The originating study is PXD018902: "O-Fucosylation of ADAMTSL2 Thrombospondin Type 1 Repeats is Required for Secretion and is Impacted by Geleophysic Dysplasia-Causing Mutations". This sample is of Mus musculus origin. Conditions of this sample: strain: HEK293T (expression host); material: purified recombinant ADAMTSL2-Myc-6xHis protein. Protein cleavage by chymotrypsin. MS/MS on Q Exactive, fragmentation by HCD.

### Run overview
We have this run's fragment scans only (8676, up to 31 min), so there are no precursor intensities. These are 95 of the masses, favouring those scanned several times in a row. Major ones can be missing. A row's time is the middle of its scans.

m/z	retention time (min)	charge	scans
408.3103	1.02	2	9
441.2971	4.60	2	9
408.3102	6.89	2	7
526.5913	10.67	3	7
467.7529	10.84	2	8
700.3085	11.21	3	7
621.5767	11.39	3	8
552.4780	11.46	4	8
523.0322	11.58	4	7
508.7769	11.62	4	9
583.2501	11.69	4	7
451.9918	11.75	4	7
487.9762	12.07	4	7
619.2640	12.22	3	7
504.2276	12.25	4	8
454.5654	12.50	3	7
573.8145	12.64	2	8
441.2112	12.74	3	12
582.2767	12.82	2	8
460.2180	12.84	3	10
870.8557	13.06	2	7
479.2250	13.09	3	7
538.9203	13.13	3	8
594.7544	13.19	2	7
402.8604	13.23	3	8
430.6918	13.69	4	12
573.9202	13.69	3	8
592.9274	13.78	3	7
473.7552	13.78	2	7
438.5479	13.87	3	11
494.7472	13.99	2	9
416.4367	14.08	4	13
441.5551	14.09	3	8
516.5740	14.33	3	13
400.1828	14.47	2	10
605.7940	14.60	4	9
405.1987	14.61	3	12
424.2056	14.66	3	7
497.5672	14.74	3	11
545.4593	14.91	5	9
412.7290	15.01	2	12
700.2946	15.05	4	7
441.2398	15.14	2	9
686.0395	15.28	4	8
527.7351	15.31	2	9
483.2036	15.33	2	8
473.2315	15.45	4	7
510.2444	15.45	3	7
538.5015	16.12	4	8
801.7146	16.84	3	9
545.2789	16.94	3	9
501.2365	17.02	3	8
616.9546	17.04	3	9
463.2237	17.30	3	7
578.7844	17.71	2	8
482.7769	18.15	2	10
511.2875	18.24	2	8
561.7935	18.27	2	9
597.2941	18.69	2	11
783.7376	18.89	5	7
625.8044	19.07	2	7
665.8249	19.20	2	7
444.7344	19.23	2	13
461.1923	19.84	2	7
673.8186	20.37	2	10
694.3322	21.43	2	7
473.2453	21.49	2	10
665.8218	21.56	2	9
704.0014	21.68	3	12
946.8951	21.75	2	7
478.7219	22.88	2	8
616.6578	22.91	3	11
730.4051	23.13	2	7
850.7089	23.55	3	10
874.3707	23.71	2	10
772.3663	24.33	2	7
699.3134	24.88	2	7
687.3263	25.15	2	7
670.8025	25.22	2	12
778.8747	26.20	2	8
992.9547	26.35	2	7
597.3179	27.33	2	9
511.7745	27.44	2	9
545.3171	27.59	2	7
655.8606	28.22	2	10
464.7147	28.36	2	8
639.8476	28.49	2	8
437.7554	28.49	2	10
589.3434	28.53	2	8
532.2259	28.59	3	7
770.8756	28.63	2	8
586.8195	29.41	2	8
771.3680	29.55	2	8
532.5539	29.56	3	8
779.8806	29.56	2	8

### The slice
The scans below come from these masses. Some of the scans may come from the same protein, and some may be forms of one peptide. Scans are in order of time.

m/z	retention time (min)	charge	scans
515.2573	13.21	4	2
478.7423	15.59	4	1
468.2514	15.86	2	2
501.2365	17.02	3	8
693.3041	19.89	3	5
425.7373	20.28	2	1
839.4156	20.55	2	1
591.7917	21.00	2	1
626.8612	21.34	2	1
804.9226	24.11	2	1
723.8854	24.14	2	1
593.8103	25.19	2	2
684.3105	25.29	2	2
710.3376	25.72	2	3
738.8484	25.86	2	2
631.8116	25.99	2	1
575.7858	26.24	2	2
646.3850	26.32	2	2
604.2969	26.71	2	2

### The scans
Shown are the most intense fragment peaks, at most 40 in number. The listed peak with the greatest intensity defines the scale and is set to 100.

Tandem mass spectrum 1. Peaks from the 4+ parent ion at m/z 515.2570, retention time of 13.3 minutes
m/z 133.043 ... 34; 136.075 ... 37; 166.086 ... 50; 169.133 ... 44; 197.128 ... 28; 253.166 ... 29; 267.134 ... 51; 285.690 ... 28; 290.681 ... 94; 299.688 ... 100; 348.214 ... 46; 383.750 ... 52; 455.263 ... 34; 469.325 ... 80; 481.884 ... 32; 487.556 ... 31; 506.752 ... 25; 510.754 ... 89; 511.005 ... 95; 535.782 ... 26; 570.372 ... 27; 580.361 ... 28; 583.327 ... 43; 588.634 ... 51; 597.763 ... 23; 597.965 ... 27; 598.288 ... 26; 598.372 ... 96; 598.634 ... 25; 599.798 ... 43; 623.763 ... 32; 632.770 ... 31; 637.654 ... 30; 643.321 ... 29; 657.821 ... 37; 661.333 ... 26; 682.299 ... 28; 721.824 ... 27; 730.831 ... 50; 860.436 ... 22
Potential peptides:
* IRAKEPVDC[Carbamidomethyl]EAQKEHTF, probability 99%
From: Calsyntenin-3 (Clstn3, Q99JH7)
Explained peaks:
m/z 133.043: immonium C(cam)
m/z 166.086: y1
m/z 169.133: internal-PV-CO
m/z 197.128: internal-PV
m/z 253.166: b2-NH3
m/z 267.134: y2
m/z 290.681: b5-H2O++
m/z 299.688: b5++
m/z 348.214: b6++
m/z 455.263: b8++
m/z 469.325: b4
m/z 487.556: y12+++
m/z 510.754: parent-H2O++++
m/z 511.005: parent-NH3++++
m/z 570.372: a5
m/z 580.361: b5-H2O
m/z 597.965: b15+++
m/z 598.372: b5
m/z 599.798: b10++
m/z 623.763: y10-H2O++
m/z 632.770: y10++
m/z 643.321: y5-H2O
m/z 661.333: y5
m/z 682.299: y11++
m/z 721.824: y12-H2O++
m/z 730.831: y12++
m/z 860.436: y7

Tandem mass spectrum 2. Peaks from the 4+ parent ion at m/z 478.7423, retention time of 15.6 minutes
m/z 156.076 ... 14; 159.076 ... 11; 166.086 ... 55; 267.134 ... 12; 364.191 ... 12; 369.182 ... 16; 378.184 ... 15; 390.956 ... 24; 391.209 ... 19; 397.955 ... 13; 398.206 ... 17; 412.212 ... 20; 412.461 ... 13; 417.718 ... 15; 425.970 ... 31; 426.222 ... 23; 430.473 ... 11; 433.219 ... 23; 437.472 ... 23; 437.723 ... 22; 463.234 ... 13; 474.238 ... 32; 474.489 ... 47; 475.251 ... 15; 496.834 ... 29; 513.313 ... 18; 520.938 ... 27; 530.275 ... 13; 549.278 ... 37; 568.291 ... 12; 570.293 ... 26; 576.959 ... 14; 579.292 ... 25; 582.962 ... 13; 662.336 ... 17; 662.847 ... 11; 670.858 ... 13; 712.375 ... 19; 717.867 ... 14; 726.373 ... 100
Potential peptides:
* [Gln->pyro-Glu]-QKERETPPRFAQHGTF, probability 99%
From: Splicing factor, proline- and glutamine-rich (Sfpq, Q8VIJ6)
Explained peaks:
m/z 159.076: internal-GT
m/z 166.086: y1
m/z 267.134: y2
m/z 369.182: b3
m/z 378.184: b6++
m/z 463.234: y12+++
m/z 474.238: parent-H2O++++
m/z 474.489: parent-NH3++++
m/z 530.275: b13+++
m/z 549.278: b14+++
m/z 570.293: y10-H2O++
m/z 579.292: y10++
m/z 582.962: b15+++
m/z 662.336: b11++
m/z 717.867: b12-NH3++
m/z 726.373: b12++

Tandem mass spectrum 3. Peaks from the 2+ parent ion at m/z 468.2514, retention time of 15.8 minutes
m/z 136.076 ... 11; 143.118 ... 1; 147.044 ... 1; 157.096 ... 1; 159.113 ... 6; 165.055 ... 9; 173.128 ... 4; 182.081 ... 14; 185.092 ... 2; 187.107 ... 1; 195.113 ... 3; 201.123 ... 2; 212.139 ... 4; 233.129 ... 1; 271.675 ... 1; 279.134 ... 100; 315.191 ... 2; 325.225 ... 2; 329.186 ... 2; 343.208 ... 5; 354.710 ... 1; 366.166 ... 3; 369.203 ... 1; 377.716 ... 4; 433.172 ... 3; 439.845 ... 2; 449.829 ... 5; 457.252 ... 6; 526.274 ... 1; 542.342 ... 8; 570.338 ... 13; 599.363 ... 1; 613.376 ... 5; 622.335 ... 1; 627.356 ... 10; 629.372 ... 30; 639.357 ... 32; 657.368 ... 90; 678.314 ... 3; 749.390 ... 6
Potential peptides:
* SVRNLSPY, probability 99%
From: Splicing factor, proline- and glutamine-rich (Sfpq, Q8VIJ6)
Explained peaks:
m/z 136.076: immonium Y
m/z 157.096: internal-SP-CO
m/z 159.113: a2
m/z 173.128: internal-LS-CO
m/z 182.081: y1
m/z 185.092: internal-SP
m/z 187.107: b2
m/z 201.123: internal-LS
m/z 279.134: y2
m/z 329.186: b6++
m/z 343.208: b3
m/z 366.166: y3
m/z 369.203: b7-NH3++
m/z 377.716: b7++
m/z 457.252: b4
m/z 542.342: a5
m/z 570.338: b5
m/z 629.372: a6
m/z 639.357: b6-H2O
m/z 657.368: b6
m/z 749.390: y6

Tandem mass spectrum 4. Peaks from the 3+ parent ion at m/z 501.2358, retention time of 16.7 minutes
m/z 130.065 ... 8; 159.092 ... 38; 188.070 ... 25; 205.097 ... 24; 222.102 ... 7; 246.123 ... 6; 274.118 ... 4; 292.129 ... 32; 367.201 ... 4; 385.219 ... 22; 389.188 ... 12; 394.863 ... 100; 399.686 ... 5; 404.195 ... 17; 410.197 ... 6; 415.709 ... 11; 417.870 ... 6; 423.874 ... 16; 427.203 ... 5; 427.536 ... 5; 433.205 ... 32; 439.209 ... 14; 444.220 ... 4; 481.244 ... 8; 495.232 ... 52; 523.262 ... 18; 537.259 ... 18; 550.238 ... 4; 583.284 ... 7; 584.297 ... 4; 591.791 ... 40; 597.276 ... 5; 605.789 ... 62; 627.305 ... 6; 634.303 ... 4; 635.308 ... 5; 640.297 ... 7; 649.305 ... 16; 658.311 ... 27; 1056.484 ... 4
Potential peptides:
* RLDSSRDGWHSW, probability 99%
From: Hemopexin (Hpx, Q91X72)
Explained peaks:
m/z 159.092: immonium W
m/z 205.097: y1
m/z 274.118: y2-H2O
m/z 292.129: y2
m/z 385.219: b3
m/z 415.709: b7++
m/z 444.220: b8++
m/z 495.232: parent-H2O+++
m/z 537.259: b9++
m/z 550.238: y9-H2O++
m/z 597.276: b10-NH3++
m/z 605.789: b10++
m/z 640.297: b11-H2O++
m/z 649.305: b11++
m/z 1056.484: b9-NH3

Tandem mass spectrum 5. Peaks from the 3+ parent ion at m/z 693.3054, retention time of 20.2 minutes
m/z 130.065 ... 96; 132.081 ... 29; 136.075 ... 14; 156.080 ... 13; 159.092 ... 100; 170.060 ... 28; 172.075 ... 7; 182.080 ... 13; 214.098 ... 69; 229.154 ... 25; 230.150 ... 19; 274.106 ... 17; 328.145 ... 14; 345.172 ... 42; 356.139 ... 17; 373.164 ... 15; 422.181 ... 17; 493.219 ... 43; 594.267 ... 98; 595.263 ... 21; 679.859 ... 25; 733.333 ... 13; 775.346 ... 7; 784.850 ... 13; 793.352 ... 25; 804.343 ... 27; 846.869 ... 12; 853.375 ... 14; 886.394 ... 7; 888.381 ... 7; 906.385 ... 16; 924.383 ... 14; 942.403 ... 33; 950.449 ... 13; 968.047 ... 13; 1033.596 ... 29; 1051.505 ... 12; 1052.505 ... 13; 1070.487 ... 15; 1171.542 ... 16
Potential peptides: unidentified

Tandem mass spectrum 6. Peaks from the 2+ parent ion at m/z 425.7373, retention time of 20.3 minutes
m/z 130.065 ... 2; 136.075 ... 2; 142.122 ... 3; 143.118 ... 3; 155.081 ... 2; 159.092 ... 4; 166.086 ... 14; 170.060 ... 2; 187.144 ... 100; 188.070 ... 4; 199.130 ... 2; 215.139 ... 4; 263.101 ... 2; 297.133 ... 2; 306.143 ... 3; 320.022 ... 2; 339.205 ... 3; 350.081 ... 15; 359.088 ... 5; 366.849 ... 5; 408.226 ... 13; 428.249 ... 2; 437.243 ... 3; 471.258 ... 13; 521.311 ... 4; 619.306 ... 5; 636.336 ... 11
Potential peptides:
* TIDLKNF, probability 98%
From: Non-POU domain-containing octamer-binding protein (Nono, Q99K48)
Explained peaks:
m/z 166.086: y1
m/z 187.144: a2
m/z 215.139: b2
m/z 263.101: y2-NH3
m/z 408.226: y3
m/z 471.258: internal-DLKN
m/z 521.311: y4
m/z 619.306: y5-NH3
m/z 636.336: y5

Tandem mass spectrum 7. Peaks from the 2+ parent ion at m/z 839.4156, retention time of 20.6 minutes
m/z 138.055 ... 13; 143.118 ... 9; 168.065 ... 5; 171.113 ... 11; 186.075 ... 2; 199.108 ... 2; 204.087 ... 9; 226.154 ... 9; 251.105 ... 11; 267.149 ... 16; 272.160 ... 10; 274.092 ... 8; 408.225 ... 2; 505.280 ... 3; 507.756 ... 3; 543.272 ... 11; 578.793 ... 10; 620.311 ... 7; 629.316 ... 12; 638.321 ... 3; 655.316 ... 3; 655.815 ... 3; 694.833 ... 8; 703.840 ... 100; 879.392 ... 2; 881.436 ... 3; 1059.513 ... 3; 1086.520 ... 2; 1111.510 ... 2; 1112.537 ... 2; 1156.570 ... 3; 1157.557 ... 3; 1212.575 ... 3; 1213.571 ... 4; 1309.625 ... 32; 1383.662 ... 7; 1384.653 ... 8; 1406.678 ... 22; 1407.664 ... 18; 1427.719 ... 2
Potential peptides:
* GLTPPTTERFGQAATM, probability 90%
From: Non-POU domain-containing octamer-binding protein (Nono, Q99K48)
Explained peaks:
m/z 143.118: a2
m/z 171.113: b2
m/z 199.108: internal-TP
m/z 251.105: y2
m/z 272.160: b3
m/z 655.316: y12++
m/z 655.815: y12++ M+1
m/z 694.833: y13-H2O++
m/z 703.840: y13++
m/z 881.436: y8
m/z 1111.510: y10
m/z 1212.575: y11
m/z 1213.571: y11 M+1
m/z 1309.625: y12
m/z 1406.678: y13
m/z 1427.719: b14

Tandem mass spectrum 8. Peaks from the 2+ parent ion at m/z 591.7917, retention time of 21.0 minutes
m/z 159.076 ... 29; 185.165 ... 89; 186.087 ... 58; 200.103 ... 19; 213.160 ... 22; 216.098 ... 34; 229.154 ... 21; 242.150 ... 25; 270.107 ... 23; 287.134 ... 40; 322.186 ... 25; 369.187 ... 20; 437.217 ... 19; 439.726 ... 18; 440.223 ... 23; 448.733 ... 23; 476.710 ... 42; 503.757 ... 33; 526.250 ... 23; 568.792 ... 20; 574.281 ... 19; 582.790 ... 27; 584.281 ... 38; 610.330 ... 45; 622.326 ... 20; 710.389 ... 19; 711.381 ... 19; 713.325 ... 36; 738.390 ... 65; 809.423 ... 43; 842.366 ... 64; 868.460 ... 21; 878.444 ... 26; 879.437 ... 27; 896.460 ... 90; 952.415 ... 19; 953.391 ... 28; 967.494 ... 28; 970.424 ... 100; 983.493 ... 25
Potential peptides:
* VIQEEFDRF, probability 99%
From: Dipeptidyl peptidase 9 (Dpp9, Q8BVG4)
Explained peaks:
m/z 185.165: a2
m/z 213.160: b2
m/z 322.186: y2
m/z 437.217: y3
m/z 476.710: y7-H2O++
m/z 582.790: parent-H2O++
m/z 584.281: y4
m/z 713.325: y5
m/z 842.366: y6
m/z 952.415: y7-H2O
m/z 953.391: y7-NH3
m/z 970.424: y7

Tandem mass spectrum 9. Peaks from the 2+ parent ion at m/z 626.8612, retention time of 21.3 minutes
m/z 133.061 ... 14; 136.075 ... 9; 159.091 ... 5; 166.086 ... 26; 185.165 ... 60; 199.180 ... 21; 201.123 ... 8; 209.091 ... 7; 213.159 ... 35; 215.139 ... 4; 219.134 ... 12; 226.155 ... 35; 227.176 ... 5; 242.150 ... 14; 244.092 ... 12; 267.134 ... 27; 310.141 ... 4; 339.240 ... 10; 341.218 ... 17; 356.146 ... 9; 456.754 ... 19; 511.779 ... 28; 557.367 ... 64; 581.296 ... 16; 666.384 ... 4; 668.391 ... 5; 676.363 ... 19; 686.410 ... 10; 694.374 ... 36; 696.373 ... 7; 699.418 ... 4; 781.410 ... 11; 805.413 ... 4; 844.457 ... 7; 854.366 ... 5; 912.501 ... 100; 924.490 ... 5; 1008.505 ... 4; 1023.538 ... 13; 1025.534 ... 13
Potential peptides:
* VLQPEEPKISL, probability 99%
Explained peaks:
m/z 185.165: a2
m/z 201.123: y2-H2O
m/z 213.159: b2
m/z 219.134: y2
m/z 226.155: internal-PK
m/z 242.150: internal-LQ
m/z 339.240: internal-PKI
m/z 341.218: b3
m/z 356.146: internal-PEE
m/z 456.754: y8++
m/z 511.779: y9-H2O++
m/z 557.367: y5
m/z 581.296: internal-PEEPK
m/z 668.391: y6-H2O
m/z 686.410: y6
m/z 694.374: internal-PEEPKI
m/z 912.501: y8
m/z 1023.538: y9-NH3

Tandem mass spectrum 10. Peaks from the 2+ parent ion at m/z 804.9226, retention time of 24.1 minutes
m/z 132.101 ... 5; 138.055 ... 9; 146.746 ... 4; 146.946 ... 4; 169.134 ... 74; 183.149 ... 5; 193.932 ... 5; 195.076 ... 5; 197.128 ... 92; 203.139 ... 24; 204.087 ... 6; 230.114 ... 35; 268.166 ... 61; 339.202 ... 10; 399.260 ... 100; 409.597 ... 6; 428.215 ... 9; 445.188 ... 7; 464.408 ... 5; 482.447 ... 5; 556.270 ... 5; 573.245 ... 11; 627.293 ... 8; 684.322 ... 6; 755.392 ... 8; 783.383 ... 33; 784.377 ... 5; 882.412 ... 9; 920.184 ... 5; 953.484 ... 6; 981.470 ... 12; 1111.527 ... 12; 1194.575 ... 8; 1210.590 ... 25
Potential peptides:
* TQPTPIQC[Carbamidomethyl]QGVPVAL, probability 90%
From: ATP-dependent RNA helicase DDX42 (Ddx42, Q810A7)
Explained peaks:
m/z 132.101: y1
m/z 203.139: y2
m/z 230.114: b2
m/z 268.166: internal-PVA
m/z 339.202: internal-PIQ
m/z 399.260: y4
m/z 428.215: b4
m/z 445.188: internal-C[Carbamidomethyl]QGV
m/z 627.293: internal-PIQC[Carbamidomethyl]Q
m/z 1111.527: b10
m/z 1210.590: b11

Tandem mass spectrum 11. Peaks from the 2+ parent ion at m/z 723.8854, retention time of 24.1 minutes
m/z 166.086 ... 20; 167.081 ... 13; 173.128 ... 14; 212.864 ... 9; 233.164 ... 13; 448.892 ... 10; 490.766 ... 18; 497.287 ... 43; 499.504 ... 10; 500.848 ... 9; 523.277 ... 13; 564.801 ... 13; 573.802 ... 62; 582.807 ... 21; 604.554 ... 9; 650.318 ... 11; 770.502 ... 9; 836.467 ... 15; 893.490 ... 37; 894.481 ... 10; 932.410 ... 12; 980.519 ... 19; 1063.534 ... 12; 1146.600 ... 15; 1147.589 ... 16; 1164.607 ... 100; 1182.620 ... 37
Potential peptides:
* FLVHPIEGSTTVF, probability 99%
Explained peaks:
m/z 166.086: y1
m/z 233.164: a2
m/z 490.766: b9++
m/z 497.287: b4
m/z 582.807: b11-H2O++
m/z 836.467: b7
m/z 893.490: b8
m/z 980.519: b9
m/z 1164.607: b11-H2O
m/z 1182.620: b11

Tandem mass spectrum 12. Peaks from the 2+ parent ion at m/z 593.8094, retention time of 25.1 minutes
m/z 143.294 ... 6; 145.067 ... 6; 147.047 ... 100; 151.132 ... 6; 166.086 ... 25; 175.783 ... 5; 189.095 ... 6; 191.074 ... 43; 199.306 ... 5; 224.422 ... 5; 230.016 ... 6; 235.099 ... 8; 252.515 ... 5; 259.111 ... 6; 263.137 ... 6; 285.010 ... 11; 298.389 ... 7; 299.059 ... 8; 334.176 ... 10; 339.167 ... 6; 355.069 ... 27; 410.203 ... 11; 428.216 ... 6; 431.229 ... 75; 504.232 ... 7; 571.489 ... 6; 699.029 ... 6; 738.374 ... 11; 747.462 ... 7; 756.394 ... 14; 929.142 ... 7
Potential peptides:
* EGIGAIGGTPPAF, probability 90%
From: Non-POU domain-containing octamer-binding protein (Nono, Q99K48)
Explained peaks:
m/z 166.086: y1
m/z 334.176: y3
m/z 339.167: b4-H2O
m/z 410.203: b5-H2O
m/z 428.216: b5
m/z 431.229: y4
m/z 738.374: b9-H2O
m/z 756.394: b9

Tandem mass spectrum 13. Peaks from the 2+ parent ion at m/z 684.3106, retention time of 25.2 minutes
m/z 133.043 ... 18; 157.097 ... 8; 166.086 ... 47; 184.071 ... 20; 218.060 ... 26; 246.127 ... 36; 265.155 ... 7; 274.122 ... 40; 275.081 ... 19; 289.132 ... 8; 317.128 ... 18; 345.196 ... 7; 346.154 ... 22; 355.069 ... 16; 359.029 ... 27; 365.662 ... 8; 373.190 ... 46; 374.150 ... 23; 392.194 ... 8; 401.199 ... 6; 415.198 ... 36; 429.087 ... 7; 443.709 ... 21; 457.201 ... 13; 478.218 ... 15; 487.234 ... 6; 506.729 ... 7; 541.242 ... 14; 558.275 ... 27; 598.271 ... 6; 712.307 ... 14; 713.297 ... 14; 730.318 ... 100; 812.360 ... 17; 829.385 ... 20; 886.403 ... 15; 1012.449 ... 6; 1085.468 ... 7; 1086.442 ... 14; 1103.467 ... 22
Potential peptides:
* C[Carbamidomethyl]LVNAGDVGC[Carbamidomethyl]GVF, probability 99%
Explained peaks:
m/z 133.043: a1
m/z 157.097: internal-VG
m/z 166.086: y1
m/z 218.060: internal-GC[Carbamidomethyl]
m/z 246.127: a2
m/z 265.155: y2
m/z 274.122: b2
m/z 275.081: internal-GC[Carbamidomethyl]G
m/z 317.128: internal-VGC[Carbamidomethyl]
m/z 345.196: a3
m/z 373.190: b3
m/z 374.150: internal-VGC[Carbamidomethyl]G
m/z 487.234: b4
m/z 541.242: b5-NH3
m/z 558.275: b5
m/z 598.271: b6-NH3
m/z 712.307: b7-H2O
m/z 713.297: b7-NH3
m/z 730.318: b7
m/z 812.360: b8-NH3
m/z 829.385: b8
m/z 886.403: b9
m/z 1086.442: b11-NH3
m/z 1103.467: b11

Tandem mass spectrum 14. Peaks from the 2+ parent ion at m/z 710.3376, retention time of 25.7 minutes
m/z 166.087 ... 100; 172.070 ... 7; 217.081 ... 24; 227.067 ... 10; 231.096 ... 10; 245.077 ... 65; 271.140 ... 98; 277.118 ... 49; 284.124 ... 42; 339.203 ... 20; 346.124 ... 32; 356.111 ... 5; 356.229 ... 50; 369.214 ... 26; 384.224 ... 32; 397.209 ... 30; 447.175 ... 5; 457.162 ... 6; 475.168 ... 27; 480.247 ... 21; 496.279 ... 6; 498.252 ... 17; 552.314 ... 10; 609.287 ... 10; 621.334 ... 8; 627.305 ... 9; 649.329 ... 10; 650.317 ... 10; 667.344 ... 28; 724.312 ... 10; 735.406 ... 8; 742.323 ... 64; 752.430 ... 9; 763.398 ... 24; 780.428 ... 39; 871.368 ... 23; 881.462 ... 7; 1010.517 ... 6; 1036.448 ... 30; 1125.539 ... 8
Potential peptides:
* VGNLPADITEDEF, probability 99%
From: Splicing factor, proline- and glutamine-rich (Sfpq, Q8VIJ6)
Explained peaks:
m/z 166.087: y1
m/z 172.070: internal-GN
m/z 217.081: internal-ED-CO
m/z 227.067: internal-ED-H2O
m/z 231.096: internal-TE
m/z 245.077: internal-ED
m/z 271.140: b3
m/z 277.118: y2-H2O
m/z 284.124: internal-PAD
m/z 346.124: internal-TED
m/z 356.229: a4
m/z 384.224: b4
m/z 397.209: internal-LPAD
m/z 475.168: internal-TEDE
m/z 552.314: b6
m/z 649.329: b7-H2O
m/z 650.317: b7-NH3
m/z 667.344: b7
m/z 752.430: a8
m/z 763.398: b8-NH3
m/z 780.428: b8
m/z 1010.517: b10
m/z 1036.448: y9
m/z 1125.539: b11

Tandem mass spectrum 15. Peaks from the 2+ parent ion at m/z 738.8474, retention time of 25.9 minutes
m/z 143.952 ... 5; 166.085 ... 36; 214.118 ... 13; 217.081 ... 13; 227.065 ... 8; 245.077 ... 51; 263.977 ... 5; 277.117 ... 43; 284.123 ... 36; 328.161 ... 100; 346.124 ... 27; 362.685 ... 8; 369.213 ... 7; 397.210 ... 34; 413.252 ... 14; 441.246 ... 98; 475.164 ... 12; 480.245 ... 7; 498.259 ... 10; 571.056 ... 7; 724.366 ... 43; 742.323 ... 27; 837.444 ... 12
Against scan 14, the neutral mass is about 57.02 Da heavier. Recurring here: scan 14's y1. Shifted by that mass: scan 14's b3 to 328.161, b4 to 441.246, b7 to 724.366, b8 to 837.444.
Potential peptides:
* [Carbamidomethyl]-VGNLPADITEDEF, probability 75%
From: Splicing factor, proline- and glutamine-rich (Sfpq, Q8VIJ6), if the peptide is right
Explained peaks:
m/z 166.085: y1
m/z 214.118: b2
m/z 217.081: internal-ED-CO
m/z 227.065: internal-ED-H2O
m/z 245.077: internal-ED
m/z 277.117: y2-H2O
m/z 284.123: internal-PAD
m/z 328.161: b3
m/z 346.124: internal-TED
m/z 397.210: internal-LPAD
m/z 413.252: a4
m/z 441.246: b4
m/z 475.164: internal-TEDE
m/z 498.259: internal-PADIT
m/z 724.366: b7
m/z 837.444: b8

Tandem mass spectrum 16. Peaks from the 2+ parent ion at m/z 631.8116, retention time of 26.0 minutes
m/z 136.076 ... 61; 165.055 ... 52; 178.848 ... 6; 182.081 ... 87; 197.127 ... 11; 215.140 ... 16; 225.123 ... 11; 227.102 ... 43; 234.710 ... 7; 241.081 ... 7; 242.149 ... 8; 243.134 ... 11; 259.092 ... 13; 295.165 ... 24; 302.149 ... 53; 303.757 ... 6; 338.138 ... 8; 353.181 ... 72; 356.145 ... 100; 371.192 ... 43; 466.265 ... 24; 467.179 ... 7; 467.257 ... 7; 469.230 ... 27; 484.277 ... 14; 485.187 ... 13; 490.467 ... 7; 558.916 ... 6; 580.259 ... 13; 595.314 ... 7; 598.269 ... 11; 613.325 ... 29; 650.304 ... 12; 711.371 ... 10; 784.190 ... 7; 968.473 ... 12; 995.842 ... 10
Potential peptides:
* ELQLEPEELY, probability 50%
* ELQLEPEEIY, probability 50%
From: Elongation factor 2 (Eef2, P58252)
Explained peaks (best match):
m/z 136.076: immonium Y
m/z 182.081: y1
m/z 215.140: a2
m/z 225.123: b2-H2O
m/z 227.102: internal-EP
m/z 241.081: internal-EE-H2O
m/z 242.149: internal-LQ
m/z 243.134: b2
m/z 259.092: internal-EE
m/z 295.165: y2
m/z 338.138: internal-EPE-H2O
m/z 353.181: b3-H2O
m/z 356.145: internal-EPE
m/z 371.192: b3
m/z 466.265: b4-H2O
m/z 469.230: internal-LEPE
m/z 484.277: b4
m/z 485.187: internal-EPEE
m/z 595.314: b5-H2O
m/z 613.325: b5
m/z 650.304: y5

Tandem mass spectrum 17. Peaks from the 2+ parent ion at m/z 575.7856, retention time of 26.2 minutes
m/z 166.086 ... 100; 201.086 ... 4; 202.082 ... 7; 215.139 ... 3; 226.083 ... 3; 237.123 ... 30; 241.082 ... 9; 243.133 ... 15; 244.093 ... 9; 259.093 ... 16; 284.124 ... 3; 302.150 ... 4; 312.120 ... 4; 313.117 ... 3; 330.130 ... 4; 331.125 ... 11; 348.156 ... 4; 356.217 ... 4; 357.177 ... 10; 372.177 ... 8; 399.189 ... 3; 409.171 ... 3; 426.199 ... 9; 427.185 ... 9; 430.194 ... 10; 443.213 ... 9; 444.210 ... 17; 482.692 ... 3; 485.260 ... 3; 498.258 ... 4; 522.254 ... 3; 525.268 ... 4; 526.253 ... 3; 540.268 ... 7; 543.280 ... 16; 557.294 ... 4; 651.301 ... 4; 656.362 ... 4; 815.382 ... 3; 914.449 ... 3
Potential peptides:
* VSNELLEEAF, probability 99%
From: Splicing factor, proline- and glutamine-rich (Sfpq, Q8VIJ6) (or a close relative)
Explained peaks:
m/z 166.086: y1
m/z 201.086: internal-EA
m/z 202.082: internal-SN
m/z 215.139: internal-EL-CO
m/z 226.083: internal-NE-H2O
m/z 237.123: y2
m/z 241.082: internal-EE-H2O
m/z 243.133: internal-EL
m/z 244.093: internal-NE
m/z 259.093: internal-EE
m/z 284.124: b3-NH3
m/z 312.120: internal-EEA-H2O
m/z 313.117: internal-SNE-H2O
m/z 330.130: internal-EEA
m/z 331.125: internal-SNE
m/z 348.156: y3-H2O
m/z 356.217: internal-ELL
m/z 357.177: internal-NEL
m/z 372.177: internal-LEE
m/z 430.194: b4
m/z 443.213: internal-LEEA
m/z 444.210: internal-SNEL
m/z 485.260: internal-ELLE
m/z 525.268: b5-H2O
m/z 526.253: b5-NH3
m/z 543.280: b5
m/z 656.362: b6
m/z 914.449: b8

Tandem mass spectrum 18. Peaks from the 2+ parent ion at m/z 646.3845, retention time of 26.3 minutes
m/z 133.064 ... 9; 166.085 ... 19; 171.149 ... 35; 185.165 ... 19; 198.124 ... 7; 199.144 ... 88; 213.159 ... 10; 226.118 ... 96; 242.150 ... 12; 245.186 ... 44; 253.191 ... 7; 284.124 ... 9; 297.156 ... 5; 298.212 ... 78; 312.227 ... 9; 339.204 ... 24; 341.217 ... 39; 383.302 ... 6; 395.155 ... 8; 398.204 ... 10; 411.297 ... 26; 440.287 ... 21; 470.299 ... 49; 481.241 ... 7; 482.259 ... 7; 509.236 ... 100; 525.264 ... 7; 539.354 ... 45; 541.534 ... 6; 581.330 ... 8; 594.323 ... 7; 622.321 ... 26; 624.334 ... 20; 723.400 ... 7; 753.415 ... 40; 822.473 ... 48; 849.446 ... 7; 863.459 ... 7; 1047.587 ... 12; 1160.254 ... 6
Potential peptides:
* VVVLQPDAPQIL, probability 99%
From: Calsyntenin-3 (Clstn3, Q99JH7)
Explained peaks:
m/z 171.149: a2
m/z 185.165: internal-VL-CO
m/z 198.124: internal-QP-CO
m/z 199.144: b2
m/z 213.159: internal-VL
m/z 226.118: internal-QP
m/z 242.150: internal-LQ
m/z 245.186: y2
m/z 284.124: internal-PDA
m/z 297.156: internal-APQ
m/z 298.212: b3
m/z 312.227: internal-VVL
m/z 339.204: internal-LQP
m/z 341.217: internal-VLQ
m/z 383.302: a4
m/z 411.297: b4
m/z 440.287: internal-VVLQ
m/z 470.299: y4
m/z 509.236: internal-PDAPQ
m/z 539.354: b5
m/z 622.321: internal-PDAPQI
m/z 753.415: y7
m/z 822.473: b8
m/z 863.459: y8-H2O
m/z 1047.587: b10

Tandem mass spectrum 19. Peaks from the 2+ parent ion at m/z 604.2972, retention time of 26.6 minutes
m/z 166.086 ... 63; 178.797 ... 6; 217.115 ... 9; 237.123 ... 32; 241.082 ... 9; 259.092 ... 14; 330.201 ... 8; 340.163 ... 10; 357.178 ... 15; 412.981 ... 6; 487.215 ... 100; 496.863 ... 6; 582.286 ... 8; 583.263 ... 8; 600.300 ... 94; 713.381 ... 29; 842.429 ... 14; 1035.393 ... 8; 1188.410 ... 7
Compared with scan 17, this peptide measures about 57.02 Da heavier. Recurring here: scan 17's y1 and y2. Shifted by that mass: scan 17's b4 to 487.215, b5 to 600.300, b6 to 713.381.
Potential peptides:
* [Carbamidomethyl]-VSNELLEEAF, probability 75%
From: Splicing factor, proline- and glutamine-rich (Sfpq, Q8VIJ6) (or a close relative), if the peptide is right
Explained peaks:
m/z 166.086: y1
m/z 237.123: y2
m/z 241.082: internal-EE-H2O
m/z 259.092: internal-EE
m/z 340.163: b3-H2O
m/z 357.178: internal-NEL
m/z 487.215: b4
m/z 582.286: b5-H2O
m/z 600.300: b5
m/z 713.381: b6
m/z 842.429: b7

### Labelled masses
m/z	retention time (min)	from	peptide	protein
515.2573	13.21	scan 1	IRAKEPVDC[Carbamidomethyl]EAQKEHTF	Clstn3
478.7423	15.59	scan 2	[Gln->pyro-Glu]-QKERETPPRFAQHGTF	Sfpq
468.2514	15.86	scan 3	SVRNLSPY	Sfpq
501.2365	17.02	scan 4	RLDSSRDGWHSW	Hpx
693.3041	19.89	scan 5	unlabelled	-
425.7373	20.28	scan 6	TIDLKNF	Nono
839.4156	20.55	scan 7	GLTPPTTERFGQAATM	Nono
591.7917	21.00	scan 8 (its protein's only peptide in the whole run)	VIQEEFDRF	Dpp9 (rests on one peptide)
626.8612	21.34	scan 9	VLQPEEPKISL	-
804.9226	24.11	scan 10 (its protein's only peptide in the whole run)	TQPTPIQC[Carbamidomethyl]QGVPVAL	Ddx42 (rests on one peptide)
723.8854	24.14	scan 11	FLVHPIEGSTTVF	-
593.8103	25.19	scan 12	EGIGAIGGTPPAF	Nono
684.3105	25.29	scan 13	C[Carbamidomethyl]LVNAGDVGC[Carbamidomethyl]GVF	-
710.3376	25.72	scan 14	VGNLPADITEDEF	Sfpq
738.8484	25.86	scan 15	[Carbamidomethyl]-VGNLPADITEDEF (uncertain)	Sfpq, if the peptide is right
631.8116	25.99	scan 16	ELQLEPEELY (I or L uncertain)	Eef2
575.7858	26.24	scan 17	VSNELLEEAF	Sfpq (or a close relative)
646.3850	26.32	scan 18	VVVLQPDAPQIL	Clstn3
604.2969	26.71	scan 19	[Carbamidomethyl]-VSNELLEEAF (uncertain)	Sfpq (or a close relative), if the peptide is right

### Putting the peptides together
- Scans 1 and 18: 2 peptides of Calsyntenin-3 (Clstn3, Q99JH7). These scans cover residues 91-107 and 633-644 of its 956 residues.
- Scans 2, 3, 14 and 17: 4 peptides of Splicing factor, proline- and glutamine-rich (Sfpq, Q8VIJ6). These scans cover residues 293-305, 366-383 and 463-478 of its 699 residues. 1 of the peptides could also come from a close relative. Scans 15 and 19 may belong here too.
- Scans 6, 7 and 12: 3 peptides of Non-POU domain-containing octamer-binding protein (Nono, Q99K48). These scans cover residues 58-64 and 428-456 of its 473 residues.